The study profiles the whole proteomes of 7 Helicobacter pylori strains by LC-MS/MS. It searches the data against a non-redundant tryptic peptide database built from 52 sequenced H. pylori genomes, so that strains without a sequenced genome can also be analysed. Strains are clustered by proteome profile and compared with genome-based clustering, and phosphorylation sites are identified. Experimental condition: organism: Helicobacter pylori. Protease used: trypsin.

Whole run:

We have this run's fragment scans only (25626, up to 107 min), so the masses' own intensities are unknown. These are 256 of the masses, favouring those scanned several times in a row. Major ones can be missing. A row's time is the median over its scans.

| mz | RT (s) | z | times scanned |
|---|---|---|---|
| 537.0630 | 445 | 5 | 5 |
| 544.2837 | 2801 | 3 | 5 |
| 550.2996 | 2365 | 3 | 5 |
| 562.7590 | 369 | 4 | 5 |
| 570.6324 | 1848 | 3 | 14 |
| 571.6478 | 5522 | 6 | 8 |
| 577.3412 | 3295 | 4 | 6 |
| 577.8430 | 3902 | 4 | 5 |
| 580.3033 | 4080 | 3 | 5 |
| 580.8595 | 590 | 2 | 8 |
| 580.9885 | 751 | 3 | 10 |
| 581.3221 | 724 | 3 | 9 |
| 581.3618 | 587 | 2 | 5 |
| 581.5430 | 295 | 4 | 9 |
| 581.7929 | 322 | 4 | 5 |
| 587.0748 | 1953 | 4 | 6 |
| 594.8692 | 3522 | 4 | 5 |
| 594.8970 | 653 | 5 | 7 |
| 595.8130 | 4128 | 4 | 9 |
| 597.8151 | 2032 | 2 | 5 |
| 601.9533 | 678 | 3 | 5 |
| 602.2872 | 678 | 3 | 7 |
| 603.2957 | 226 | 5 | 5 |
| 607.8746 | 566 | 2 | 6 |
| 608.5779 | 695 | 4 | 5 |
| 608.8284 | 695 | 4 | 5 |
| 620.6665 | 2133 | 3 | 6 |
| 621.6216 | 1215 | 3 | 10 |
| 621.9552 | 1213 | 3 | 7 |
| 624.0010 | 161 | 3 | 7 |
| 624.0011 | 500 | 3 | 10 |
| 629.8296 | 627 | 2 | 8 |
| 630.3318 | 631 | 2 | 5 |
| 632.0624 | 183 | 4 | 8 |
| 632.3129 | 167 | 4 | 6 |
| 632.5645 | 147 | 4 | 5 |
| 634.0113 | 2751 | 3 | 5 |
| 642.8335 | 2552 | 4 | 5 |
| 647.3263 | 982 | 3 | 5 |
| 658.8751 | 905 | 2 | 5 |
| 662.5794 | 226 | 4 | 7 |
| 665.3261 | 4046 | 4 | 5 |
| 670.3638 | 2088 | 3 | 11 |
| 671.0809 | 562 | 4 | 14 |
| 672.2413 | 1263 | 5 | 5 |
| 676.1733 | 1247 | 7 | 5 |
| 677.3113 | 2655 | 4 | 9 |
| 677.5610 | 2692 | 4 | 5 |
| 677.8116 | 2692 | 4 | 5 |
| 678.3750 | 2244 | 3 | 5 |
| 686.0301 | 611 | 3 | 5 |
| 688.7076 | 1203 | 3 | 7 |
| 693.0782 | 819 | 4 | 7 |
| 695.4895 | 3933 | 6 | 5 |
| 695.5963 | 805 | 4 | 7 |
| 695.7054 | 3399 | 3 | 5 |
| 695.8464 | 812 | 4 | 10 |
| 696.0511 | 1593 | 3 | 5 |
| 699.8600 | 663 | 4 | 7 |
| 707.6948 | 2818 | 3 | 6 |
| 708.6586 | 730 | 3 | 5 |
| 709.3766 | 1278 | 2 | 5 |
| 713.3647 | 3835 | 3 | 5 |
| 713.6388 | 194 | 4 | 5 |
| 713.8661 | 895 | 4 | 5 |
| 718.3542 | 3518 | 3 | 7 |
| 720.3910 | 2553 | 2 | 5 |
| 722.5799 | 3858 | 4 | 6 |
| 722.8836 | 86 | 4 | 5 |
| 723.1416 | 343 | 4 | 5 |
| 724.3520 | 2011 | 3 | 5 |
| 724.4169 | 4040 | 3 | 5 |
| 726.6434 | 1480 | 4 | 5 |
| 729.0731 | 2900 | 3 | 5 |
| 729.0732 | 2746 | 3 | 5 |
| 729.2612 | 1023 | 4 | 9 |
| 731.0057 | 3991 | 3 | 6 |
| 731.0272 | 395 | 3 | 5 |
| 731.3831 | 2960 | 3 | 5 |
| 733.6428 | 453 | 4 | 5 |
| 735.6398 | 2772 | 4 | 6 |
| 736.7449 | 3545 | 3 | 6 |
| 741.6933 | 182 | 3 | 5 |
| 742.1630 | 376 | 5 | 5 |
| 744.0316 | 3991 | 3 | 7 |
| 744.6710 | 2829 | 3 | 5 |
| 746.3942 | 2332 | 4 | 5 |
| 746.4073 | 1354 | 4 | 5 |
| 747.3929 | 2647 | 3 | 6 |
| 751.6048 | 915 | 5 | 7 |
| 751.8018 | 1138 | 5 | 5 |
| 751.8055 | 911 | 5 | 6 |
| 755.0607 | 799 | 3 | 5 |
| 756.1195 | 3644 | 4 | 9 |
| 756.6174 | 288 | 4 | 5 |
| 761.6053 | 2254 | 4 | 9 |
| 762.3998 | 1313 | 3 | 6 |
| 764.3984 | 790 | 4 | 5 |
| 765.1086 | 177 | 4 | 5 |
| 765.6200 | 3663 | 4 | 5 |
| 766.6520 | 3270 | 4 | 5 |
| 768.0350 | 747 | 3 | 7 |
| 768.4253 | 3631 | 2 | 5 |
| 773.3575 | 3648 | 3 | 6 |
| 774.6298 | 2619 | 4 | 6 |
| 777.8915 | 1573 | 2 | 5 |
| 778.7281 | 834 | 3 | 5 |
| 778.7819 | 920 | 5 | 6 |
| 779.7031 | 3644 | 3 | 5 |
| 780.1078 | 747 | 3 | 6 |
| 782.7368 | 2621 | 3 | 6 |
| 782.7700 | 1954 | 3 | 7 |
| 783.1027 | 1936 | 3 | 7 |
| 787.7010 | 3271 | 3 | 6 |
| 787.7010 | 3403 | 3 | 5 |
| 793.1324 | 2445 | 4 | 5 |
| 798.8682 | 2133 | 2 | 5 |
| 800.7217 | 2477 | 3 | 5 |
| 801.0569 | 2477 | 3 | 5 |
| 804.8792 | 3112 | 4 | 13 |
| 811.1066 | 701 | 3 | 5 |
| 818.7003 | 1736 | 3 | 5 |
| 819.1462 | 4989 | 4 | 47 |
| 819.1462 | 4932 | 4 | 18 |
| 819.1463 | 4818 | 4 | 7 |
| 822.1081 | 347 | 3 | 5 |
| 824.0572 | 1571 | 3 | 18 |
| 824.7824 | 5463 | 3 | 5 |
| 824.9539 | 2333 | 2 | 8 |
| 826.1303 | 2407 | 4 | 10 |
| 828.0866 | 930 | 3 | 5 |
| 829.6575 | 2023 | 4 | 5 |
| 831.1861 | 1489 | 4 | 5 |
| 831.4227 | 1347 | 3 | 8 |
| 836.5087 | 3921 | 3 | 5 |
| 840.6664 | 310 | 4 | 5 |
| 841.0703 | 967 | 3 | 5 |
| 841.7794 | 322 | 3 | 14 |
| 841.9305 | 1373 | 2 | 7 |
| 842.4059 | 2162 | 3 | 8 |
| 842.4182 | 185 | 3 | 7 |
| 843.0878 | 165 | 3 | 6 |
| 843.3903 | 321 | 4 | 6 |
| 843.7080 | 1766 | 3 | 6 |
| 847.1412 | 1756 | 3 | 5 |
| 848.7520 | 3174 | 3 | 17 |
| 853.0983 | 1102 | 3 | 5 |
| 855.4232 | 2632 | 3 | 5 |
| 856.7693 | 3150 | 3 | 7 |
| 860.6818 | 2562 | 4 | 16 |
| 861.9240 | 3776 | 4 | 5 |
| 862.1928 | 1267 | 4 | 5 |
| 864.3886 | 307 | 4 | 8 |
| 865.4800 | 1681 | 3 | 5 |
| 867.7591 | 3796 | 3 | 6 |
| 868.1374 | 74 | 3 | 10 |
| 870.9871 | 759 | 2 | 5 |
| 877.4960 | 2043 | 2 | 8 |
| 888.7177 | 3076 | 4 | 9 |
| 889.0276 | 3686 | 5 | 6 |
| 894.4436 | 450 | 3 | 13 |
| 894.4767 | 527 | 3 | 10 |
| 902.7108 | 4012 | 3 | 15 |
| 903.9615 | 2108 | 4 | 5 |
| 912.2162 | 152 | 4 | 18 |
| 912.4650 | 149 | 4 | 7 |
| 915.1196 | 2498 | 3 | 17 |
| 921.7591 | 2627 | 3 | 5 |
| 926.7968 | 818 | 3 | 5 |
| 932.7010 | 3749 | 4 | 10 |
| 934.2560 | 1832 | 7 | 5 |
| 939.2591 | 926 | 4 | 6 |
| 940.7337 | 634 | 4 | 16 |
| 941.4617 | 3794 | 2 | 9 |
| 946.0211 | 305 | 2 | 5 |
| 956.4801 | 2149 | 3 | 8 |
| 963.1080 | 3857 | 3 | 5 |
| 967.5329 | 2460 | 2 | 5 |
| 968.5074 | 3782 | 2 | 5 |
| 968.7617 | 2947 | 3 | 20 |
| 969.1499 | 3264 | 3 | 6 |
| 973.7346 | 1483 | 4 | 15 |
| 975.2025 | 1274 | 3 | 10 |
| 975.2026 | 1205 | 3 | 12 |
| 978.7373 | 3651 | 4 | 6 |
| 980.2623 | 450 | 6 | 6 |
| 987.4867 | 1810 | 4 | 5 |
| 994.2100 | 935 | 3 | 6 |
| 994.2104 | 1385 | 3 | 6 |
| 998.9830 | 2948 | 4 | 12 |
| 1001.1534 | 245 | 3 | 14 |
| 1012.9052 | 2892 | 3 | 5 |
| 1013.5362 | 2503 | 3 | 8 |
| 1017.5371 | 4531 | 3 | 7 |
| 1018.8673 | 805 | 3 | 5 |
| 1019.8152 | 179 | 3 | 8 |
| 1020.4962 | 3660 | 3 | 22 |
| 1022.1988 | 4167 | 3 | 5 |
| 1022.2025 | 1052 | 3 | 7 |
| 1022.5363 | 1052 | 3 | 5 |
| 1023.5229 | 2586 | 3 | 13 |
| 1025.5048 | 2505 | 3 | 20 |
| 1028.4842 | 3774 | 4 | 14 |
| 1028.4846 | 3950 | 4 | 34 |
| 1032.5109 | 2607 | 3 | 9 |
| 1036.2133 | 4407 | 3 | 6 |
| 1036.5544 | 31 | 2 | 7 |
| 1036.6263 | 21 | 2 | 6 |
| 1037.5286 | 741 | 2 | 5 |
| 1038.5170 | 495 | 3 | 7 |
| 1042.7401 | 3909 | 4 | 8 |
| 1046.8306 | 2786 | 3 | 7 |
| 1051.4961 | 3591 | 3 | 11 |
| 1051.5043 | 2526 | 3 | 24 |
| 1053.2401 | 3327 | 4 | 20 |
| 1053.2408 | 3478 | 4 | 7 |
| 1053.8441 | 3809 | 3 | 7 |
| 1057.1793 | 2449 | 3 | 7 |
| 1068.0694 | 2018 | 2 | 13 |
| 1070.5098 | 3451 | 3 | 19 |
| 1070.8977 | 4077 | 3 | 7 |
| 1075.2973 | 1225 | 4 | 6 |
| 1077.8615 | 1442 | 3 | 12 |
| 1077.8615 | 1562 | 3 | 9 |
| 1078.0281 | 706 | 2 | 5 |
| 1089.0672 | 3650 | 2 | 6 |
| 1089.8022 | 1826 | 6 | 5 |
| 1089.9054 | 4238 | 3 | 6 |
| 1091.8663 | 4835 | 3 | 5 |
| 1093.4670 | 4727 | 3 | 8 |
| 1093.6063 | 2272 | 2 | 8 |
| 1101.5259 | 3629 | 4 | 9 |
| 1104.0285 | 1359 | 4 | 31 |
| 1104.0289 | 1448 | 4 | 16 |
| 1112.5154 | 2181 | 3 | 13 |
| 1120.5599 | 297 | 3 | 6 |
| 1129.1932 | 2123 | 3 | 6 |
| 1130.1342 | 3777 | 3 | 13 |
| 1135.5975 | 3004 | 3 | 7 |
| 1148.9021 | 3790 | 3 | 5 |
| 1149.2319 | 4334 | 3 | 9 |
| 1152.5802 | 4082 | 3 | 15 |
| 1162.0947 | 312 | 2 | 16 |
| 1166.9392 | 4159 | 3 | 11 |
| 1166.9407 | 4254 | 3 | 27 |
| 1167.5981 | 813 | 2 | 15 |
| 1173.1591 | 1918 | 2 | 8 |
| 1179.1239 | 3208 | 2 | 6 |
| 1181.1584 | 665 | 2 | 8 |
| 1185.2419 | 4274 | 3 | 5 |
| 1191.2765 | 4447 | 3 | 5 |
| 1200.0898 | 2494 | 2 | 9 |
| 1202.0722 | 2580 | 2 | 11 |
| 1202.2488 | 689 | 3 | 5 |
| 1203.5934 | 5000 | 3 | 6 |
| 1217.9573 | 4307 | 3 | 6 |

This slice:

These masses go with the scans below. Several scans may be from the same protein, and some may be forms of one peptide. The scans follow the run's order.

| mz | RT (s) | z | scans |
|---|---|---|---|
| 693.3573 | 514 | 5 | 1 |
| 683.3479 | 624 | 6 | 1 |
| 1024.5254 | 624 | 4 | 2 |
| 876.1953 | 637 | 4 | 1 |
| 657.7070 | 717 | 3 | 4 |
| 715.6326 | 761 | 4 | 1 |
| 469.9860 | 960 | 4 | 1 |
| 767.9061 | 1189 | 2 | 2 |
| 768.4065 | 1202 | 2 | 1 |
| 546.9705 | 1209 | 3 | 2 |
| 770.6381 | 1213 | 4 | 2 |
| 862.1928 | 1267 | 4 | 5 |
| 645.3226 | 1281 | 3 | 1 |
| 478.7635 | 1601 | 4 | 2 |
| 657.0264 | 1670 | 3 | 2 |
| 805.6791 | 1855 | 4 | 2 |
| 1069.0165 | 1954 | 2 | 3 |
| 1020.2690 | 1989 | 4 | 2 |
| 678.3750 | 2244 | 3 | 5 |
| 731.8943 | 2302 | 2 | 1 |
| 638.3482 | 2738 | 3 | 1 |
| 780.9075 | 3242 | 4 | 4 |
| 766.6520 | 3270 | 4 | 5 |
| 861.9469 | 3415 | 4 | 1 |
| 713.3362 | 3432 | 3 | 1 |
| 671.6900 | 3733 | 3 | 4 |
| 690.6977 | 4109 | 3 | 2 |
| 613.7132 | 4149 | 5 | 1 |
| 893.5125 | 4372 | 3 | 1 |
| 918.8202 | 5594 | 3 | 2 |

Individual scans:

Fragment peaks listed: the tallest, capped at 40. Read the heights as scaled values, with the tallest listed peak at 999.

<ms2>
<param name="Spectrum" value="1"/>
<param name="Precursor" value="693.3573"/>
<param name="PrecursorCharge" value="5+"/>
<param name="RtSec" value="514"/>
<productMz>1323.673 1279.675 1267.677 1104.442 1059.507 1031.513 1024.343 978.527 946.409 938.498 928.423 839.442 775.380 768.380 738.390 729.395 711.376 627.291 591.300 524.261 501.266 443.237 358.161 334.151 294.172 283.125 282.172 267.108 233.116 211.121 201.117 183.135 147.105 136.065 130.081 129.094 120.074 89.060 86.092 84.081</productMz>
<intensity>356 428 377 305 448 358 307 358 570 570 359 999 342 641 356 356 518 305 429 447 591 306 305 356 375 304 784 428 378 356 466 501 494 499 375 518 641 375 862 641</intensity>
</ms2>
Marked peaks: y6 (711.376) | y8 (839.442) | y9 (938.498) | y12 (1267.677) | b10 (1059.507) | b9-H2O (928.423) | b13-NH3 (1323.673) | imm(K-NH3) (84.081)
Possible peptides:
* ANGRAPYTDLPIAVLVNGGSASASEIVAGALQDHK - uncertain
From: PDZ domain-containing protein (F7218_02155, A0A7K1NZ75) (or a close relative), if the peptide is right

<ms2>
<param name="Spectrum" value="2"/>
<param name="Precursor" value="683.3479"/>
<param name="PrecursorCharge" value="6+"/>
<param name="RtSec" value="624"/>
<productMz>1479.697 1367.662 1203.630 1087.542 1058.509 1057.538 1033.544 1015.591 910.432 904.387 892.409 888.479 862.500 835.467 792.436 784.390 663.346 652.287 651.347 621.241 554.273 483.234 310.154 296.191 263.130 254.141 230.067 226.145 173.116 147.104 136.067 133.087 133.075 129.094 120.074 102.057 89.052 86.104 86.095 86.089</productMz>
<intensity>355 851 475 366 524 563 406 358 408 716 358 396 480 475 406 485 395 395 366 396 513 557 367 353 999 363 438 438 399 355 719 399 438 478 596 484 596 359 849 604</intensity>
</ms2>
Marked peaks: y8 (1057.538) | y10 (1367.662) | y12++ (784.390) | b11 (1203.630) | b10-NH3 (1087.542) | imm(L/I) (86.095)
Possible peptides:
* QEPKQEPAPVVEEKPAVESGTIIASIYFDFDKYEIK - uncertain
From: a variant or close relative of Outer membrane protein Omp18 (HK440_06255, A0A2T6R3Y4), if the peptide is right

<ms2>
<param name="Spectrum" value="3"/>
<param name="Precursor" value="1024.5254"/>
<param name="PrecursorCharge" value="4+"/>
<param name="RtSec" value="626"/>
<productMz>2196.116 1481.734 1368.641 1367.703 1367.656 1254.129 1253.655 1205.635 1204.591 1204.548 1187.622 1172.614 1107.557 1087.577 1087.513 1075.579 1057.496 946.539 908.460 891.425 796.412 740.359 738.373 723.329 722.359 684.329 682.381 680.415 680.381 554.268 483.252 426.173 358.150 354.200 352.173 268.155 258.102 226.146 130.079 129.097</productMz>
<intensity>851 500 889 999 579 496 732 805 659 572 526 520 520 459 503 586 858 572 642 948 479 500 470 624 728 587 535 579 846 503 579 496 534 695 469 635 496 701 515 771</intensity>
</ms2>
Marked peaks: y9 (1204.591) | y10 (1367.656) | y10++ (684.329) | y22++ (1253.655) | b4 (483.252) | b6 (740.359) | b8 (908.460) | b22++ (1172.614) | b6-H2O (722.359) | b6-NH3 (723.329) | b8-NH3 (891.425) | b21-NH3++ (1107.557) | PVVEEK internal (682.381)
Possible peptides:
* QEPKQEPAPVVEEKPAVESGTIIASIYFDFDKYEIK - uncertain
From: a variant or close relative of Outer membrane protein Omp18 (HK440_06255, A0A2T6R3Y4), if the peptide is right

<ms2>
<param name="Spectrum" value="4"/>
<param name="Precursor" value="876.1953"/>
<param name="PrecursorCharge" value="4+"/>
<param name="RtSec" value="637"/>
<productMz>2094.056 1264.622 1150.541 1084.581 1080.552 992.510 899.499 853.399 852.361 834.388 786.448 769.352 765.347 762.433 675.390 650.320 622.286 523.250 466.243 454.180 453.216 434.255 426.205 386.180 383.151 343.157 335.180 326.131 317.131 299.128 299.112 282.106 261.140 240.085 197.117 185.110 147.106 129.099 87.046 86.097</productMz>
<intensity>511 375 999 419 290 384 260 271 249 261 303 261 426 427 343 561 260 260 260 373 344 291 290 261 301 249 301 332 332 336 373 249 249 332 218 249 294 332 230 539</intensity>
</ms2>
Marked peaks: y4 (434.255) | y6 (675.390) | y7 (762.433) | y8 (899.499) | y10 (1084.581) | b6 (650.320) | b7 (765.347) | b11 (1150.541) | y19-NH3 (2094.056) | b4-NH3 (383.151) | b8-H2O (834.388) | a2 (129.099) | VEN internal (343.157) | imm(L/I) (86.097)
Possible peptides:
* GVENIHN(deam)SINALQQDVQDNLTIANHSLQVSTK - uncertain
* GVENIHNSIN(deam)ALQQDVQDNLTIANHSLQVSTK - outside chance
* GVEN(deam)IHNSINALQQDVQDNLTIANHSLQVSTK - outside chance
From: Methyl-accepting chemotaxis protein (TlpA) (A0A6F8EBP9)

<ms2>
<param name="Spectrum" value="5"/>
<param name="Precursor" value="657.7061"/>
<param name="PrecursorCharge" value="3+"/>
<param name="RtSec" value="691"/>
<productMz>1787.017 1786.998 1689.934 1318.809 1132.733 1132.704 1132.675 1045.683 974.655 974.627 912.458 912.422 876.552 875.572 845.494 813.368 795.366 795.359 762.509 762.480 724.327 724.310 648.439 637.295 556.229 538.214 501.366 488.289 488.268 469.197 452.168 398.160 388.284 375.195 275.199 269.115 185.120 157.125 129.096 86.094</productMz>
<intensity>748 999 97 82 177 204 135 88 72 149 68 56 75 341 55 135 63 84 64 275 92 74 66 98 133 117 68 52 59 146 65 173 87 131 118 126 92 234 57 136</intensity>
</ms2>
Marked peaks: y3 (388.284) | y4 (501.366) | y5 (648.439) | y6 (762.480) | y7 (875.572) | y8 (974.627) | y9 (1045.683) | y10 (1132.704) | y12 (1318.809) | y16 (1689.934) | y16++ (845.494) | y17 (1786.998) | PGNEAS internal (556.229) | imm(L/I) (86.094)
Possible peptides:
* AIPGNEASVSAVLNFLIKK - secure
From: Ribonuclease J (rnj, P56185)

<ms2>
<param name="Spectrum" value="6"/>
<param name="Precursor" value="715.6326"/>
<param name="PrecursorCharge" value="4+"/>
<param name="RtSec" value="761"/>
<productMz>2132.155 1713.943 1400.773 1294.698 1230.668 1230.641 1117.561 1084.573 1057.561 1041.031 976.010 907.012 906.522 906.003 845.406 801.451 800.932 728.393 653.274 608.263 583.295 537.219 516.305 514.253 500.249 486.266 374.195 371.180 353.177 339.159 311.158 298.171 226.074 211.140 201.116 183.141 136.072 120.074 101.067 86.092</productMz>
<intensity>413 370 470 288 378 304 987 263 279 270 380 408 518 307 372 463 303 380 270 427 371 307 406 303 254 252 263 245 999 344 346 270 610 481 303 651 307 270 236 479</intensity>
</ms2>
Marked peaks: y7 (845.406) | y10 (1117.561) | y11 (1230.641) | y15++ (800.932) | y16 (1713.943) | y17++ (906.003) | y20 (2132.155) | b6 (728.393) | y20-H2O++ (1057.561) | b3-H2O (353.177) | b4-H2O (500.249) | LQFP internal (486.266) | imm(Y) (136.072)
Possible peptides:
* ELQFPLYGTPLSLGLIGSKFDEHGLK - probable
From: Ribonuclease J (rnj, P56185)

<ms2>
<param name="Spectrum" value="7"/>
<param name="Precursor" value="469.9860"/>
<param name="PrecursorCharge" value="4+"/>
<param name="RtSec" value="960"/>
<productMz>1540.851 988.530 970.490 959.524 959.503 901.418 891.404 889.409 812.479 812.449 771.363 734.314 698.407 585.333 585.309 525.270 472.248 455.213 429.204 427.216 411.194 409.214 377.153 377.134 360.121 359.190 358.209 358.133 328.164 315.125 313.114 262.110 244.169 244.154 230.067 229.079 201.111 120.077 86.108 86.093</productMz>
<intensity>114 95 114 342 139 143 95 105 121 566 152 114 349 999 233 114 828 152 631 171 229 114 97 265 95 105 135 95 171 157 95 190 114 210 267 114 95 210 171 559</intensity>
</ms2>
Marked peaks: y2 (244.169) | y3 (358.209) | y4 (472.248) | y5 (585.333) | y6 (698.407) | y7 (812.449) | y8 (959.524) | b3 (328.164) | b4 (429.204) | b7 (771.363) | b4-H2O (411.194) | b5-NH3 (525.270) | b8-NH3 (901.418)
Possible peptides:
* VNNTLNDFFNLLNNPK - secure
From: Methyl-accepting chemotaxis protein (TlpA) (A0A6F8EBP9)

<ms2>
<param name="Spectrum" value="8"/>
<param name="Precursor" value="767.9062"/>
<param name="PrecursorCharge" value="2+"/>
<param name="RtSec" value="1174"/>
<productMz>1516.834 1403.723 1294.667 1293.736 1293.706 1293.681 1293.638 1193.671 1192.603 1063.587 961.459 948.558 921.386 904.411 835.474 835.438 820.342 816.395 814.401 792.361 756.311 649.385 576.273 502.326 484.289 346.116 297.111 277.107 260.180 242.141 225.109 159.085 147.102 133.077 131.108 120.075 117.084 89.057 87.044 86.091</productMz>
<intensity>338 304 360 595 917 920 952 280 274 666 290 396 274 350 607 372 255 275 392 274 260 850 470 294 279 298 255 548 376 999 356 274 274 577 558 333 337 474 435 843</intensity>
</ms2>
Marked peaks: y4 (502.326) | y6 (835.474) | y7 (948.558) | y8 (1063.587) | y10 (1293.681) | y11-H2O (1403.723)
Possible peptides:
* LQTEDLWFEILK - secure
From: DUF342 domain-containing protein (HG562_04470, A0AAE7P6C7)

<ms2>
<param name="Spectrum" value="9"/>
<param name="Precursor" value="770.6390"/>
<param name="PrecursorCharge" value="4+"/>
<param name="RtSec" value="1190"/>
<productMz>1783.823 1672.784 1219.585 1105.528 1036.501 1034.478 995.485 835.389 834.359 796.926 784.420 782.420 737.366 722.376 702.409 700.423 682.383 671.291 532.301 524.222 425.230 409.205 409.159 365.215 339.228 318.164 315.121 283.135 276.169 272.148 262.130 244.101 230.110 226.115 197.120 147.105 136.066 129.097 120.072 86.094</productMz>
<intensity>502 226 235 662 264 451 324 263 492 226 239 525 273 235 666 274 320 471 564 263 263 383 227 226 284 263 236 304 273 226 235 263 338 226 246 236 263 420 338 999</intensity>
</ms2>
Marked peaks: y3 (409.205) | y4 (524.222) | y5 (671.291) | y6 (834.359) | y8 (1034.478) | y9 (1105.528) | a2 (230.110) | PAPV internal (365.215) | imm(L/I) (86.094)
Possible peptides:
* QEPAPVVEEKPAVESGTIIASIYFDFDK - uncertain
From: Outer membrane protein Omp18 (HK440_06255, A0A2T6R3Y4), if the peptide is right

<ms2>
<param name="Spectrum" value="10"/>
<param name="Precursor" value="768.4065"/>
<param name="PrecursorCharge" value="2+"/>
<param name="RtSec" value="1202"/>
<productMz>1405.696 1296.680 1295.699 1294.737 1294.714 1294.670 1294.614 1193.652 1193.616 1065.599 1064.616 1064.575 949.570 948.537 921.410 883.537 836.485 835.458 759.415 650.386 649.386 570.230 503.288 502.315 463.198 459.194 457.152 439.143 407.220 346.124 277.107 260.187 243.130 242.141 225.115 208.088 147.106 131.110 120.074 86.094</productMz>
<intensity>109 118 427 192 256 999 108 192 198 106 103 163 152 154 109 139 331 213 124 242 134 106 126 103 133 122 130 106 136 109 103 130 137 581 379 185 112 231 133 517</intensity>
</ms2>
Marked peaks: y4 (502.315) | y5 (649.386) | y6 (835.458) | y7 (948.537) | b5-NH3 (570.230) | imm(L/I) (86.094) | y5 M+1 (650.386)
Possible peptides:
* LQTEDLWFEILK via the M+1 peak - favoured
From: DUF342 domain-containing protein (HG562_04470, A0AAE7P6C7), if the peptide is right

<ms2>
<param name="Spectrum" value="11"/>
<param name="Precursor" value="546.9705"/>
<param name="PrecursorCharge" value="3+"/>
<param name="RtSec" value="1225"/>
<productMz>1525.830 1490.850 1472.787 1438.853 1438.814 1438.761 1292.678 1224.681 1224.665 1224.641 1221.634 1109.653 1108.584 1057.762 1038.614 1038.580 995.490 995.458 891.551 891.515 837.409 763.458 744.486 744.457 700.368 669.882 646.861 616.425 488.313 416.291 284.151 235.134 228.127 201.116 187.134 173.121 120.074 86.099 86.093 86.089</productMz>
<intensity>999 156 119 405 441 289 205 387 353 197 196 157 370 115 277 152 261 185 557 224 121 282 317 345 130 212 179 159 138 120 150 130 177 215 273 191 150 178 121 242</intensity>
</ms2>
Marked peaks: y3 (416.291) | y5 (616.425) | y6 (744.486) | y7 (891.551) | y8 (1038.614) | y9 (1109.653) | y10 (1224.681) | y12 (1438.814) | y13 (1525.830) | imm(L/I) (86.099)
Possible peptides:
* ISTIDAFFQSILRK - secure
From: DNA 3'-5' helicase (F7218_02680, A0A7K1NZC2)

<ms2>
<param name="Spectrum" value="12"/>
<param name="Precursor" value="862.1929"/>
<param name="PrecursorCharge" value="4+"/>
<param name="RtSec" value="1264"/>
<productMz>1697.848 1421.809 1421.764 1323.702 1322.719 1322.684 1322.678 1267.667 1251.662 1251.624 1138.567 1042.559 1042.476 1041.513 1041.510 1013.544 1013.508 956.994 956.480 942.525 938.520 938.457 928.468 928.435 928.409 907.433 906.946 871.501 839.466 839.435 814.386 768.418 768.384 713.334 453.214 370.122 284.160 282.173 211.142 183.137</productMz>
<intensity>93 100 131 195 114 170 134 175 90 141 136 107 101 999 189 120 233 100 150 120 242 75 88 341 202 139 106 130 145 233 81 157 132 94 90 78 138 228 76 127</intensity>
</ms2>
Marked peaks: y8 (839.435) | y9 (938.520) | y12 (1267.667) | y18 (1697.848) | b5 (453.214) | b7 (713.334) | b8 (814.386) | b10 (1042.476) | b15++ (768.418)
Possible peptides:
* AN(-nh3)GRAPYTDLPIAVLVNGGSASASEIVAGALQDHK - outside chance
From: PDZ domain-containing protein (F7218_02155, A0A7K1NZ75) (or a close relative), if the peptide is right

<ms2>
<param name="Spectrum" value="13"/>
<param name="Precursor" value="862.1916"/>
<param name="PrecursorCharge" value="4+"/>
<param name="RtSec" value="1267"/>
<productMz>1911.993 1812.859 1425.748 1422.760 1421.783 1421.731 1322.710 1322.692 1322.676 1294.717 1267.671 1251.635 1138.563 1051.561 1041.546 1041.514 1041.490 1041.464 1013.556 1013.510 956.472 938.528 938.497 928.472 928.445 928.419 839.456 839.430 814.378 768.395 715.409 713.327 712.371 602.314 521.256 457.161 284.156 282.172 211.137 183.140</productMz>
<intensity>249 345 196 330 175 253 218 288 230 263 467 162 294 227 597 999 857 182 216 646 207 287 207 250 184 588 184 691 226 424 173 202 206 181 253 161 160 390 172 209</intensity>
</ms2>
Marked peaks: y7 (768.395) | y8 (839.430) | y9 (938.497) | y10 (1051.561) | y12 (1267.671) | y14 (1425.748) | b7 (713.327) | b8 (814.378) | b14 (1422.760)
Possible peptides:
* AN(-nh3)GRAPYTDLPIAVLVNGGSASASEIVAGALQDHK - outside chance
From: PDZ domain-containing protein (F7218_02155, A0A7K1NZ75) (or a close relative), if the peptide is right

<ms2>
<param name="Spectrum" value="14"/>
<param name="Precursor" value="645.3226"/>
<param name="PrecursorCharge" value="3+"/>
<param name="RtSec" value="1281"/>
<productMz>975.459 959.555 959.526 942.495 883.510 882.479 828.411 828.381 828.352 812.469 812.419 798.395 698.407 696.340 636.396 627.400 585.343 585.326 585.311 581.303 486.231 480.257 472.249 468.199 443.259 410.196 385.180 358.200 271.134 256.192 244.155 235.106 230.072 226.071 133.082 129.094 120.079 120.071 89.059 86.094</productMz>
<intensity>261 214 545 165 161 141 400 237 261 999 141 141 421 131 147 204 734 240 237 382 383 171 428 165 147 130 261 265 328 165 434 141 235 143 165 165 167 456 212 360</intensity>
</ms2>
Relative to scan 7, this peptide measures about 57.03 Da heavier. Shared peaks include scan 7's y4, y5, y6 and y8. Moved by the same mass: scan 7's b4 to 486.231, b7 to 828.381.
Marked peaks: y4 (472.249) | y5 (585.343) | y6 (698.407) | y7 (812.469) | y8 (959.526) | b3 (385.180) | b4 (486.231) | b7 (828.381) | b8 (975.459) | y8-NH3 (942.495) | b5-H2O (581.303) | b6-NH3 (696.340) | imm(L/I) (86.094) | imm(F) (120.079)
Possible peptides:
* (cam)-VNNTLNDFFNLLNNPK - favoured
From: Methyl-accepting chemotaxis protein (TlpA) (A0A6F8EBP9), if the peptide is right

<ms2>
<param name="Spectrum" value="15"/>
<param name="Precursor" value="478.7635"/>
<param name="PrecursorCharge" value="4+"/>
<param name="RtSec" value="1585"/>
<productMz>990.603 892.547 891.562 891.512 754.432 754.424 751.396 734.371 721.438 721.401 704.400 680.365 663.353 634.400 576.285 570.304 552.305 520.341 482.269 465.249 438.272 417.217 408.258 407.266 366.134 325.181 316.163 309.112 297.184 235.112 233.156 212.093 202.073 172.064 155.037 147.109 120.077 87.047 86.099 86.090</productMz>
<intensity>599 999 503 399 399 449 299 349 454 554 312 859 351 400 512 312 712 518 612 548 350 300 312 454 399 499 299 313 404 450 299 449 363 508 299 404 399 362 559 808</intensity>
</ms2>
Marked peaks: y3 (407.266) | y4 (520.341) | y5 (634.400) | y6 (721.438) | y8 (891.512) | y9 (990.603) | y6-NH3 (704.400) | b5-NH3 (366.134) | PGGLL internal (438.272) | imm(L/I) (86.099)
Possible peptides:
* GNPGGLLNQAVGLSNLFIK - probable
From: PDZ domain-containing protein (F7218_02155, A0A7K1NZ75)

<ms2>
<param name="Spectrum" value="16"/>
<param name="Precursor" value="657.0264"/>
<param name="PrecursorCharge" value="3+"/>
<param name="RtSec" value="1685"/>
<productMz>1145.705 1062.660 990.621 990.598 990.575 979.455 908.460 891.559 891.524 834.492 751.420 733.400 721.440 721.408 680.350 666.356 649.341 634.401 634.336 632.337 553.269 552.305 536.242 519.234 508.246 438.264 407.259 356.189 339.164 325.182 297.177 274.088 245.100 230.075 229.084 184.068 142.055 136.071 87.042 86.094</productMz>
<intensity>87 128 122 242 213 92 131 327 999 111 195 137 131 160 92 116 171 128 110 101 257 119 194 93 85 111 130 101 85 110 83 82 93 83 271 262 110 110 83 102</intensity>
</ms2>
Marked peaks: y3 (407.259) | y5 (634.401) | y7 (834.492) | y8 (891.524) | y9 (990.598) | b6 (553.269) | b7 (666.356) | b9 (908.460) | b6-NH3 (536.242) | b7-NH3 (649.341) | LNQ internal (356.189) | imm(L/I) (86.094)
Possible peptides:
* (cam)-GNPGGLLNQAVGLSNLFIK - outside chance
From: PDZ domain-containing protein (F7218_02155, A0A7K1NZ75), if the peptide is right

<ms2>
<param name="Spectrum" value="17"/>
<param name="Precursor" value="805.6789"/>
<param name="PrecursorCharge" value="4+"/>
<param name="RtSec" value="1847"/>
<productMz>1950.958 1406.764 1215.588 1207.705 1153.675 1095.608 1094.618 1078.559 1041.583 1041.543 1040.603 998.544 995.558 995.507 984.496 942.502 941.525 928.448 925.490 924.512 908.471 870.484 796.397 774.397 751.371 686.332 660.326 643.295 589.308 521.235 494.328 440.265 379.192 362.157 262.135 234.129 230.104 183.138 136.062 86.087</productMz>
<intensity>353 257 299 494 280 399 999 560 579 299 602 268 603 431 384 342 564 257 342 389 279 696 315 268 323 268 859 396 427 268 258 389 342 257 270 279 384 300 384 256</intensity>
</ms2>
Marked peaks: y8 (924.512) | y9 (995.558) | y10 (1094.618) | y11 (1207.705) | b8 (870.484) | b9 (941.525) | b10 (1040.603) | b11 (1153.675) | PYTNL internal (589.308)
Possible peptides:
* APYTNLPIAVLVNGGSASASEIVAGALQDHKR - probable
From: PDZ domain-containing protein (F7218_02155, A0A7K1NZ75)

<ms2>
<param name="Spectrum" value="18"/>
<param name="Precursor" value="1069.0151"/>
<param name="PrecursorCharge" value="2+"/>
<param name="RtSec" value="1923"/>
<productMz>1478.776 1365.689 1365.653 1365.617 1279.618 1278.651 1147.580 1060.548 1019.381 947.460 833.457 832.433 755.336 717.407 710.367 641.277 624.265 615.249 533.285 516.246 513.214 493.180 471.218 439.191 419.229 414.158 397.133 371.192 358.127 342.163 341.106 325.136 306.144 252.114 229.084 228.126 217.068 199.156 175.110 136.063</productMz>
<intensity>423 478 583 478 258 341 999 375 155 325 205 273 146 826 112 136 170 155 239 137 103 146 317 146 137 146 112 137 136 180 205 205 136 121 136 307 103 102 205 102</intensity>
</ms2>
Marked peaks: y4 (533.285) | y6 (717.407) | y7 (832.433) | y8 (947.460) | y9 (1060.548) | y10 (1147.580) | y12 (1365.653) | b4 (471.218)
Possible peptides:
* INNESTLSMSIDDAINLMR - probable
From: PDZ domain-containing protein (F7218_02155, A0A7K1NZ75)

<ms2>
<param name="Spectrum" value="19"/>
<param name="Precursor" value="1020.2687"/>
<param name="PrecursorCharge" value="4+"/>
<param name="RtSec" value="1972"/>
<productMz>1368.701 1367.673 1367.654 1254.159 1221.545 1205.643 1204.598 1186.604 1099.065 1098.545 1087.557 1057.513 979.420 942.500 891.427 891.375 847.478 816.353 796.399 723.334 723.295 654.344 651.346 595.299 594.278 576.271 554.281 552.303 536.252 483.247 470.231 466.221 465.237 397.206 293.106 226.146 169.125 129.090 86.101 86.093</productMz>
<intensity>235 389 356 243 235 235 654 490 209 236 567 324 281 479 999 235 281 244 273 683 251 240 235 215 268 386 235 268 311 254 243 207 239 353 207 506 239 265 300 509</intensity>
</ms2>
Marked peaks: y4 (552.303) | y7 (942.500) | y8 (1057.513) | y9 (1204.598) | y10 (1367.654) | b4 (466.221) | b5 (594.278) | b6 (723.334) | b8 (891.427) | b10 (1087.557) | b11 (1186.604) | b5-H2O (576.271) | b21-H2O++ (1098.545) | PAVE internal (397.206) | PVVEE internal (554.281) | PKQEPA internal (651.346)
Possible peptides:
* (pyro)-QEPKQEPAPVVEEKPAVESGTIIASIYFDFDKYEIK - probable
From: a variant or close relative of Outer membrane protein Omp18 (HK440_06255, A0A2T6R3Y4)

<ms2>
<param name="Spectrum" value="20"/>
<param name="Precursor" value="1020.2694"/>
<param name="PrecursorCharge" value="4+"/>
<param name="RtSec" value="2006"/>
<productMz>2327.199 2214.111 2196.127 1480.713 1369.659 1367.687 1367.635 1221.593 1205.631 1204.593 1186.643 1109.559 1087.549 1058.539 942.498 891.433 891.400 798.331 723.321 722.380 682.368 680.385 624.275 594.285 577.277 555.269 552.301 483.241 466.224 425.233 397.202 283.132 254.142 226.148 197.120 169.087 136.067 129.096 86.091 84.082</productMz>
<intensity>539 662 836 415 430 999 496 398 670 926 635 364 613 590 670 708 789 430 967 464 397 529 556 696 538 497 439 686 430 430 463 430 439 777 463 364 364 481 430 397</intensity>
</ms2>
The same precursor as scan 19. Shared peaks include that scan's b5, b6, b8, b10, y4, y7, y9 and y10.
Marked peaks: y4 (552.301) | y5 (680.385) | y7 (942.498) | y9 (1204.593) | y10 (1367.635) | y11 (1480.713) | b4 (466.224) | b5 (594.285) | b6 (723.321) | b8 (891.433) | b10 (1087.549) | b21 (2214.111) | b22 (2327.199)
Possible peptides:
* (pyro)-QEPKQEPAPVVEEKPAVESGTIIASIYFDFDKYEIK - probable
From: a variant or close relative of Outer membrane protein Omp18 (HK440_06255, A0A2T6R3Y4)

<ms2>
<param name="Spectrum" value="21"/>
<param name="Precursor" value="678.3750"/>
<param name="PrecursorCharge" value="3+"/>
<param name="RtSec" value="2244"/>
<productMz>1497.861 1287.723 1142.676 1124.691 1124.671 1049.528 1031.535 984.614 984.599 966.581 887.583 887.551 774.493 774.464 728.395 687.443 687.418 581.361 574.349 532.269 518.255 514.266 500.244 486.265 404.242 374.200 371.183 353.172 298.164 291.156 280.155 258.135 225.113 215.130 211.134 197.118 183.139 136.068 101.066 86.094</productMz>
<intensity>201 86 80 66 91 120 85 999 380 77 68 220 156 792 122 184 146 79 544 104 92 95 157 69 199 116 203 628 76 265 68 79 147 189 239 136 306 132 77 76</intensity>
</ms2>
Against scan 6, this peptide measures about 826.40 Da lighter. The peaks in common include scan 6's b6. Moved by the same mass: scan 6's y11 to 404.242 (y4 here), y16 to 887.551 (y9 here).
Marked peaks: y4 (404.242) | y6 (574.349) | y7 (687.443) | y8 (774.464) | y9 (887.551) | y10 (984.614) | y12 (1142.676) | b4 (518.255) | b6 (728.395) | b9 (1049.528) | y10-H2O (966.581) | y12-H2O (1124.671) | y13-H2O (1287.723) | y15-H2O (1497.861) | b4-H2O (500.244) | b9-H2O (1031.535) | PLSLGL internal (581.361) | imm(L/I) (86.094)
Possible peptides:
* ELQFPLYGTPLSLGLIGSK - secure
From: Ribonuclease J (rnj, P56185)

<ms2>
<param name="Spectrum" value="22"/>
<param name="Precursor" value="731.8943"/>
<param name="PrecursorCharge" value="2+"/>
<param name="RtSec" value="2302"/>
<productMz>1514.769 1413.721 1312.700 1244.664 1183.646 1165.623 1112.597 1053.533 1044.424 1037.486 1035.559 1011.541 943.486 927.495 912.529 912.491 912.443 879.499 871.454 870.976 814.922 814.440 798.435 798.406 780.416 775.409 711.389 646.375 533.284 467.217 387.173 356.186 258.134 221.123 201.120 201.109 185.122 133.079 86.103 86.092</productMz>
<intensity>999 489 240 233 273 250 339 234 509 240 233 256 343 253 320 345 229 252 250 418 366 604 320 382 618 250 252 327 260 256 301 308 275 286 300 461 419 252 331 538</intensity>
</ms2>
Marked peaks: -
Possible peptides: unknown

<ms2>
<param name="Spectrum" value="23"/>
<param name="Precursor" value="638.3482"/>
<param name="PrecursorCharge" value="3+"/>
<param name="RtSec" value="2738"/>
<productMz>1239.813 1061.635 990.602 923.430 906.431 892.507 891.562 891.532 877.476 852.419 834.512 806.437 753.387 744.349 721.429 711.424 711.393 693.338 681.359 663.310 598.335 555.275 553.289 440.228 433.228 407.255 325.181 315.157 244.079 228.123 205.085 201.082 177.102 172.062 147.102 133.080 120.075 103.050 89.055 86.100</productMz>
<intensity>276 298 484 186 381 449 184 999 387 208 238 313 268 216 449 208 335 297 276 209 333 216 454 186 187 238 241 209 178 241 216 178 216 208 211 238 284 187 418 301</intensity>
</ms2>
Marked peaks: y6 (721.429) | y7 (834.512) | y8 (891.532) | y9 (990.602) | y10 (1061.635) | b9 (852.419) | b10-NH3 (906.431)
Possible peptides:
* GN(deam)PGGLLNQAVGLSNLFIK - uncertain
* GNPGGLLN(deam)QAVGLSNLFIK - outside chance
* GNPGGLLNQ(deam)AVGLSNLFIK - outside chance
The peaks do not settle the modification site.
From: PDZ domain-containing protein (F7218_02155, A0A7K1NZ75)

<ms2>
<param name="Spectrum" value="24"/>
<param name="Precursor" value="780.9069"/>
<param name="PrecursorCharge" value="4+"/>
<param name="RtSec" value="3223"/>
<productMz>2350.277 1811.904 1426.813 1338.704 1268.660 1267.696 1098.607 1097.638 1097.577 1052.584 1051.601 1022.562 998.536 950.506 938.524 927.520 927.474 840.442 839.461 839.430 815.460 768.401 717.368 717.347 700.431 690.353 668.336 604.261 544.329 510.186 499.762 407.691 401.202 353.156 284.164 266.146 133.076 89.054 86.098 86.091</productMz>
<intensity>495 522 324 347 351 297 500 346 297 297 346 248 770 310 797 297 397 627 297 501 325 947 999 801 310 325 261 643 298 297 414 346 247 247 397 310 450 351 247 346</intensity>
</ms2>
Marked peaks: y7 (768.401) | y8 (839.430) | y9 (938.524) | y10 (1051.601) | y13 (1338.704) | y19 (1811.904) | y23++ (1097.577) | b5 (604.261) | b6 (717.347) | b9 (998.536) | ASEI internal (401.202) | imm(L/I) (86.098)
Possible peptides:
* (cam)-APYTNLPIAVLVNGGSASASEIVAGALQDHK - outside chance
From: PDZ domain-containing protein (F7218_02155, A0A7K1NZ75), if the peptide is right

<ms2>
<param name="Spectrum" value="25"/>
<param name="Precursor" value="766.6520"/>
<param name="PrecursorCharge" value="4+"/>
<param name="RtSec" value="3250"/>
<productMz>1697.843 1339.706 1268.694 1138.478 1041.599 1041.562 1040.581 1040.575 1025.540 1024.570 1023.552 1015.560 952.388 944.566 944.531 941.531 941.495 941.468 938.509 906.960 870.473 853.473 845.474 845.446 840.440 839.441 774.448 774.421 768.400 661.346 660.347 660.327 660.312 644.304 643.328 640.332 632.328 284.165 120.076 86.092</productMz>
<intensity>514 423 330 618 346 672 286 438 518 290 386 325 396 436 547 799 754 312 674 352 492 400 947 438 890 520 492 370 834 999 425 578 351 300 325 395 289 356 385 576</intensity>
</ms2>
Relative to scan 17, the neutral mass is about 156.11 Da lighter. Recurring here: that scan's b8. Moved by the same mass: that scan's y8 to 768.400 (y7 here), y9 to 839.441 (y8 here), y10 to 938.509 (y9 here).
Marked peaks: y5 (640.332) | y7 (768.400) | y8 (839.441) | y9 (938.509) | y18 (1697.843) | b6 (660.327) | b8 (870.473) | b9 (941.495) | b10 (1040.575) | y13-NH3++ (661.346) | b10-NH3 (1023.552)
Possible peptides:
* APYTNLPIAVLVNGGSASASEIVAGALQDHK - probable
From: PDZ domain-containing protein (F7218_02155, A0A7K1NZ75)

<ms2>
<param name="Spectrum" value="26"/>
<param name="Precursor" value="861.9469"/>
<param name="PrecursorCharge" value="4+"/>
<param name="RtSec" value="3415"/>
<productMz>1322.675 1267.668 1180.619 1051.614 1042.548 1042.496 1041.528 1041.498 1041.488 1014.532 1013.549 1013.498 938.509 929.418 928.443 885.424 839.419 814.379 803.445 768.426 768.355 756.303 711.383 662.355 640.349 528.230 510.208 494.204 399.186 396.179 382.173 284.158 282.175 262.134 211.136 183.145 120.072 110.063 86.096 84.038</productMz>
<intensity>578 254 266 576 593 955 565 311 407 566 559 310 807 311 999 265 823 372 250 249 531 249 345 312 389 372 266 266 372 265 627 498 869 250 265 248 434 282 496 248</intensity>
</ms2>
Marked peaks: y5 (640.349) | y6 (711.383) | y9 (938.509) | y11 (1180.619) | y12 (1267.668) | b8 (814.379) | b9 (928.443) | b10 (1041.498) | b13 (1322.675) | y3-NH3 (382.173) | b8-NH3++ (399.186) | imm(L/I) (86.096)
Possible peptides:
* AN(-nh3)GRAPYTNLPIAVLVNGGSASASEIVAGALQDHK - outside chance
* ANGRAPYTN(-nh3)LPIAVLVNGGSASASEIVAGALQDHK - outside chance
The peaks do not settle the modification site.
From: PDZ domain-containing protein (F7218_02155, A0A7K1NZ75), if the peptide is right

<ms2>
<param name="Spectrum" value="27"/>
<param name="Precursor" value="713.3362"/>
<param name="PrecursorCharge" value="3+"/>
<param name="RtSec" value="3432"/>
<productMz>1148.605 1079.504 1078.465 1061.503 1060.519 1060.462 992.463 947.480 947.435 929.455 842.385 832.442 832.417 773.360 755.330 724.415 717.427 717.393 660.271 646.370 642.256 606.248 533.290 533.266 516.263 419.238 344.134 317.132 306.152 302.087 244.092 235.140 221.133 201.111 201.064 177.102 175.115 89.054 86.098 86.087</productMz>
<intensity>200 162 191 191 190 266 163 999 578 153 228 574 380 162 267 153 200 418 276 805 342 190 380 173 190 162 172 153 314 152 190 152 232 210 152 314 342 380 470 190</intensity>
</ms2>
Relative to scan 18, the neutral mass is about 0.97 Da heavier. Recurring here: scan 18's y4, y7 and y8.
Marked peaks: y3 (419.238) | y4 (533.290) | y5 (646.370) | y7 (832.442) | y8 (947.480) | b6 (660.271) | b7 (773.360) | b10 (1078.465) | y4-NH3 (516.263) | y8-H2O (929.455) | b8-H2O (842.385) | b10-H2O (1060.462) | NE internal (244.092) | imm(L/I) (86.098)
Possible peptides:
* IN(deam)NESTLSMSIDDAINLMR - uncertain
* INN(deam)ESTLSMSIDDAINLMR - outside chance
The peaks do not settle the modification site.
From: PDZ domain-containing protein (F7218_02155, A0A7K1NZ75)

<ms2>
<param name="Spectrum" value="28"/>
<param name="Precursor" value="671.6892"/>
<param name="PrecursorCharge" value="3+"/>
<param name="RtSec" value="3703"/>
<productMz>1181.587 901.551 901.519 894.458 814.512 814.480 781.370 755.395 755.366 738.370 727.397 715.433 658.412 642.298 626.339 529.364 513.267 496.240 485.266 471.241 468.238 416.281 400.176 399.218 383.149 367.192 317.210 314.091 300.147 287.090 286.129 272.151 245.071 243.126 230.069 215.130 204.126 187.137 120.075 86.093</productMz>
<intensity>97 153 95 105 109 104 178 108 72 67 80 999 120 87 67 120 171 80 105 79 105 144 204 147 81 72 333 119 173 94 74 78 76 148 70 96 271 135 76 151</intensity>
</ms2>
Marked peaks: y4 (416.281) | y5 (529.364) | y6 (658.412) | y7 (715.433) | y8 (814.512) | y9 (901.551) | b4 (400.176) | b5 (513.267) | b6 (626.339) | b7 (755.395) | b4-NH3 (383.149) | b5-NH3 (496.240) | b7-NH3 (738.370) | b11-H2O (1181.587) | a7 (727.397) | LELD internal (471.241)
Possible peptides:
* INDGILELDESVGELVLGK - secure
From: Phenylalanine--tRNA ligase beta subunit (pheT, P56145)

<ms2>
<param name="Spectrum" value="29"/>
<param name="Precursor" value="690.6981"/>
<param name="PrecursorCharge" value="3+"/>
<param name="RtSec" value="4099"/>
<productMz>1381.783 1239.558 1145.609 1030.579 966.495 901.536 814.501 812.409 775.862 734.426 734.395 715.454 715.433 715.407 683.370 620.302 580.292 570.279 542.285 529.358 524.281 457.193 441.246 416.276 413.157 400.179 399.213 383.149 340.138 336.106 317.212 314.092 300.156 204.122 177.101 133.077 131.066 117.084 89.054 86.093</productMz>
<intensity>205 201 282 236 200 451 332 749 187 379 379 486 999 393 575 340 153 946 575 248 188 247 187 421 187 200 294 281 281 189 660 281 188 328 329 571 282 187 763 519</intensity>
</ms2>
Against scan 28, the neutral mass is about 57.03 Da heavier. Shared peaks include scan 28's y7, y8 and y9. Moved by the same mass: that scan's b5 to 570.279, b6 to 683.370, b7 to 812.409.
Marked peaks: y7 (715.433) | y8 (814.501) | y9 (901.536) | y10 (1030.579) | y11 (1145.609) | b3 (400.179) | b5 (570.279) | b6 (683.370) | b7 (812.409) | b3-NH3 (383.149) | b11-NH3 (1239.558) | GEL internal (300.156)
Possible peptides:
* (cam)-INDGILELDESVGELVLGK - favoured
From: Phenylalanine--tRNA ligase beta subunit (pheT, P56145), if the peptide is right

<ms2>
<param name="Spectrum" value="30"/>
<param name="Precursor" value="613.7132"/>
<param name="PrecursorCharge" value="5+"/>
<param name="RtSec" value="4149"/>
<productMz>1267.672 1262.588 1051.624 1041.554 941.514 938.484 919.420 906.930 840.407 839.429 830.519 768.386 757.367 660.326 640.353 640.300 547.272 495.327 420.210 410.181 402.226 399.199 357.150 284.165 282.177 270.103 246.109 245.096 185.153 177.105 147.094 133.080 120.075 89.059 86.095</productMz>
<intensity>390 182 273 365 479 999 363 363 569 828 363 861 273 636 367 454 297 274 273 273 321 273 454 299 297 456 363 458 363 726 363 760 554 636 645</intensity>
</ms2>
Marked peaks: y3 (399.199) | y5 (640.353) | y7 (768.386) | y8 (839.429) | y12 (1267.672) | b10 (1041.554) | y18-H2O++ (840.407) | SAS internal (246.109) | imm(L/I) (86.095)
Possible peptides:
* APYTDLPIAVLVNGGSASASEIVAGALQDHK - uncertain
From: PDZ domain-containing protein (F7218_02155, A0A7K1NZ75) (or a close relative), if the peptide is right

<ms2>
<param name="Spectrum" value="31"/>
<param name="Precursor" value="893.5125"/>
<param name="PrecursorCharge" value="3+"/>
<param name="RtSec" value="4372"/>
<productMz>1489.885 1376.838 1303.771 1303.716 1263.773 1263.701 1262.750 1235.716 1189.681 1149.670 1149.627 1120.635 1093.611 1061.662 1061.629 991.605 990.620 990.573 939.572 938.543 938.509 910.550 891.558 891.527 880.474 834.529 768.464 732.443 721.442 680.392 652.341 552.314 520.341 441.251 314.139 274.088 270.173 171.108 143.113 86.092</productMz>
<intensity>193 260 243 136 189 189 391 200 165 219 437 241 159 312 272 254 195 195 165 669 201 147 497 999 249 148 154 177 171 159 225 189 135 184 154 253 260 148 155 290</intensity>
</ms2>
Marked peaks: y4 (520.341) | y8 (891.527) | y9 (990.573) | y10 (1061.629) | y11 (1189.681) | y12 (1303.716) | b9 (938.543) | b12 (1149.627) | LRGN internal (441.251)
Possible peptides:
* GIVLDLRGNPGGLLNQAVGLSNLFIK - probable
From: PDZ domain-containing protein (F7218_02155, A0A7K1NZ75)

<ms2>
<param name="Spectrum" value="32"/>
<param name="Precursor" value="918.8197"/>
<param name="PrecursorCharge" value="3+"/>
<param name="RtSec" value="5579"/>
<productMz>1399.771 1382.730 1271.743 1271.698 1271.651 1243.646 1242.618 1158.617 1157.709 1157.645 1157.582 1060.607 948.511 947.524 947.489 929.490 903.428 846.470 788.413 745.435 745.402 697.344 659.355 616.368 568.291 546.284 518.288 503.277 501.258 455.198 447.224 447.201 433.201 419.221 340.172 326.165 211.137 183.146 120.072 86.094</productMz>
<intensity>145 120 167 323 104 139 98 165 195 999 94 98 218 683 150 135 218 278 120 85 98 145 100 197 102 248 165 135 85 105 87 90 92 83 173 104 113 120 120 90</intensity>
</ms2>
Marked peaks: y5 (616.368) | y6 (745.435) | y7 (846.470) | y8 (947.524) | y9 (1060.607) | y10 (1157.645) | y11 (1271.698) | y12 (1399.771) | b4 (447.224) | b5 (546.284) | b7 (788.413) | b8 (903.428) | b11 (1242.618) | y8-H2O (929.490) | y12-NH3 (1382.730) | imm(L/I) (86.094)
Possible peptides:
* LGFEVLEDPLELQNPITTELNTLR - secure
From: Phenylalanine--tRNA ligase beta subunit (pheT, P56145)

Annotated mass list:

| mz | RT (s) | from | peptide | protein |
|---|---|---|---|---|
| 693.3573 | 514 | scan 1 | ANGRAPYTDLPIAVLVNGGSASASEIVAGALQDHK (uncertain) | PDZ domain-containing protein (A0A7K1NZ75) (or a close relative), if the peptide is right |
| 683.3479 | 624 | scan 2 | QEPKQEPAPVVEEKPAVESGTIIASIYFDFDKYEIK (uncertain) | a variant or close relative of Outer membrane protein Omp18 (A0A2T6R3Y4), if the peptide is right |
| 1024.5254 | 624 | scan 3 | QEPKQEPAPVVEEKPAVESGTIIASIYFDFDKYEIK (uncertain) | a variant or close relative of Outer membrane protein Omp18 (A0A2T6R3Y4), if the peptide is right |
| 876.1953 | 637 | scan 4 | GVENIHN(deam)SINALQQDVQDNLTIANHSLQVSTK (uncertain) | Methyl-accepting chemotaxis protein (TlpA) (A0A6F8EBP9) |
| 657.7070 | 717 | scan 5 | AIPGNEASVSAVLNFLIKK | rnj |
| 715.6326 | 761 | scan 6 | ELQFPLYGTPLSLGLIGSKFDEHGLK | rnj |
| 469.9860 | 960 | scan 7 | VNNTLNDFFNLLNNPK | Methyl-accepting chemotaxis protein (TlpA) (A0A6F8EBP9) |
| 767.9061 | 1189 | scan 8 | LQTEDLWFEILK | DUF342 domain-containing protein (A0AAE7P6C7) |
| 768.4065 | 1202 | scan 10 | LQTEDLWFEILK via the M+1 peak (uncertain) | DUF342 domain-containing protein (A0AAE7P6C7), if the peptide is right |
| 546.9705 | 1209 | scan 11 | ISTIDAFFQSILRK | DNA 3'-5' helicase (A0A7K1NZC2) |
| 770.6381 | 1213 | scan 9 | QEPAPVVEEKPAVESGTIIASIYFDFDK (uncertain) | Outer membrane protein Omp18 (A0A2T6R3Y4), if the peptide is right |
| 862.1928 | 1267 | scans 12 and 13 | AN(-nh3)GRAPYTDLPIAVLVNGGSASASEIVAGALQDHK (only a guess) | PDZ domain-containing protein (A0A7K1NZ75) (or a close relative), if the peptide is right |
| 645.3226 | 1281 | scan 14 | (cam)-VNNTLNDFFNLLNNPK (uncertain) | Methyl-accepting chemotaxis protein (TlpA) (A0A6F8EBP9), if the peptide is right |
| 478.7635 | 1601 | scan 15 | GNPGGLLNQAVGLSNLFIK | PDZ domain-containing protein (A0A7K1NZ75) |
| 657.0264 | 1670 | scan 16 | (cam)-GNPGGLLNQAVGLSNLFIK (only a guess) | PDZ domain-containing protein (A0A7K1NZ75), if the peptide is right |
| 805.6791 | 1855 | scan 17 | APYTNLPIAVLVNGGSASASEIVAGALQDHKR | PDZ domain-containing protein (A0A7K1NZ75) |
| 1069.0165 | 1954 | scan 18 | INNESTLSMSIDDAINLMR | PDZ domain-containing protein (A0A7K1NZ75) |
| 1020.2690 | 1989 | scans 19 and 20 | (pyro)-QEPKQEPAPVVEEKPAVESGTIIASIYFDFDKYEIK | a variant or close relative of Outer membrane protein Omp18 (A0A2T6R3Y4) |
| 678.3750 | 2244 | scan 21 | ELQFPLYGTPLSLGLIGSK | rnj |
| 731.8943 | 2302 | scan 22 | unknown | - |
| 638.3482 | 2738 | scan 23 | GN(deam)PGGLLNQAVGLSNLFIK (site uncertain) | PDZ domain-containing protein (A0A7K1NZ75) |
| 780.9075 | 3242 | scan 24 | (cam)-APYTNLPIAVLVNGGSASASEIVAGALQDHK (only a guess) | PDZ domain-containing protein (A0A7K1NZ75), if the peptide is right |
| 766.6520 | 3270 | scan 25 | APYTNLPIAVLVNGGSASASEIVAGALQDHK | PDZ domain-containing protein (A0A7K1NZ75) |
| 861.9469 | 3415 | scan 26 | AN(-nh3)GRAPYTNLPIAVLVNGGSASASEIVAGALQDHK (only a guess) | PDZ domain-containing protein (A0A7K1NZ75), if the peptide is right |
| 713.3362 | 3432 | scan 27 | IN(deam)NESTLSMSIDDAINLMR (site uncertain) | PDZ domain-containing protein (A0A7K1NZ75) |
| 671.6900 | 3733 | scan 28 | INDGILELDESVGELVLGK | pheT |
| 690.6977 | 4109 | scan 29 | (cam)-INDGILELDESVGELVLGK (uncertain) | pheT, if the peptide is right |
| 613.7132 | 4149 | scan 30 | APYTDLPIAVLVNGGSASASEIVAGALQDHK (uncertain) | PDZ domain-containing protein (A0A7K1NZ75) (or a close relative), if the peptide is right |
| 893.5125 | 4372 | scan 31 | GIVLDLRGNPGGLLNQAVGLSNLFIK | PDZ domain-containing protein (A0A7K1NZ75) |
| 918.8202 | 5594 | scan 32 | LGFEVLEDPLELQNPITTELNTLR | pheT |

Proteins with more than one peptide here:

- Scans 4 and 7: 2 peptides of Methyl-accepting chemotaxis protein (TlpA) (A0A6F8EBP9). These scans cover residues 271-286 and 564-595 of its 612 residues. Scan 14 may belong here too.
- Scans 5, 6 and 21: 3 peptides of Ribonuclease J (rnj, P56185). These scans cover residues 221-246 and 467-485 of its 689 residues.
- Scans 15, 17, 18, 23, 25, 27 and 31: 5 peptides of PDZ domain-containing protein (F7218_02155, A0A7K1NZ75). These scans cover residues 149-167, 239-264 and 288-319 of its 459 residues. Scans 1, 12, 13, 16, 24, 26 and 30 may belong here too.
- Scans 28 and 32: 2 peptides of Phenylalanine--tRNA ligase beta subunit (pheT, P56145). These scans cover residues 127-145 and 505-528 of its 764 residues. Scan 29 may belong here too.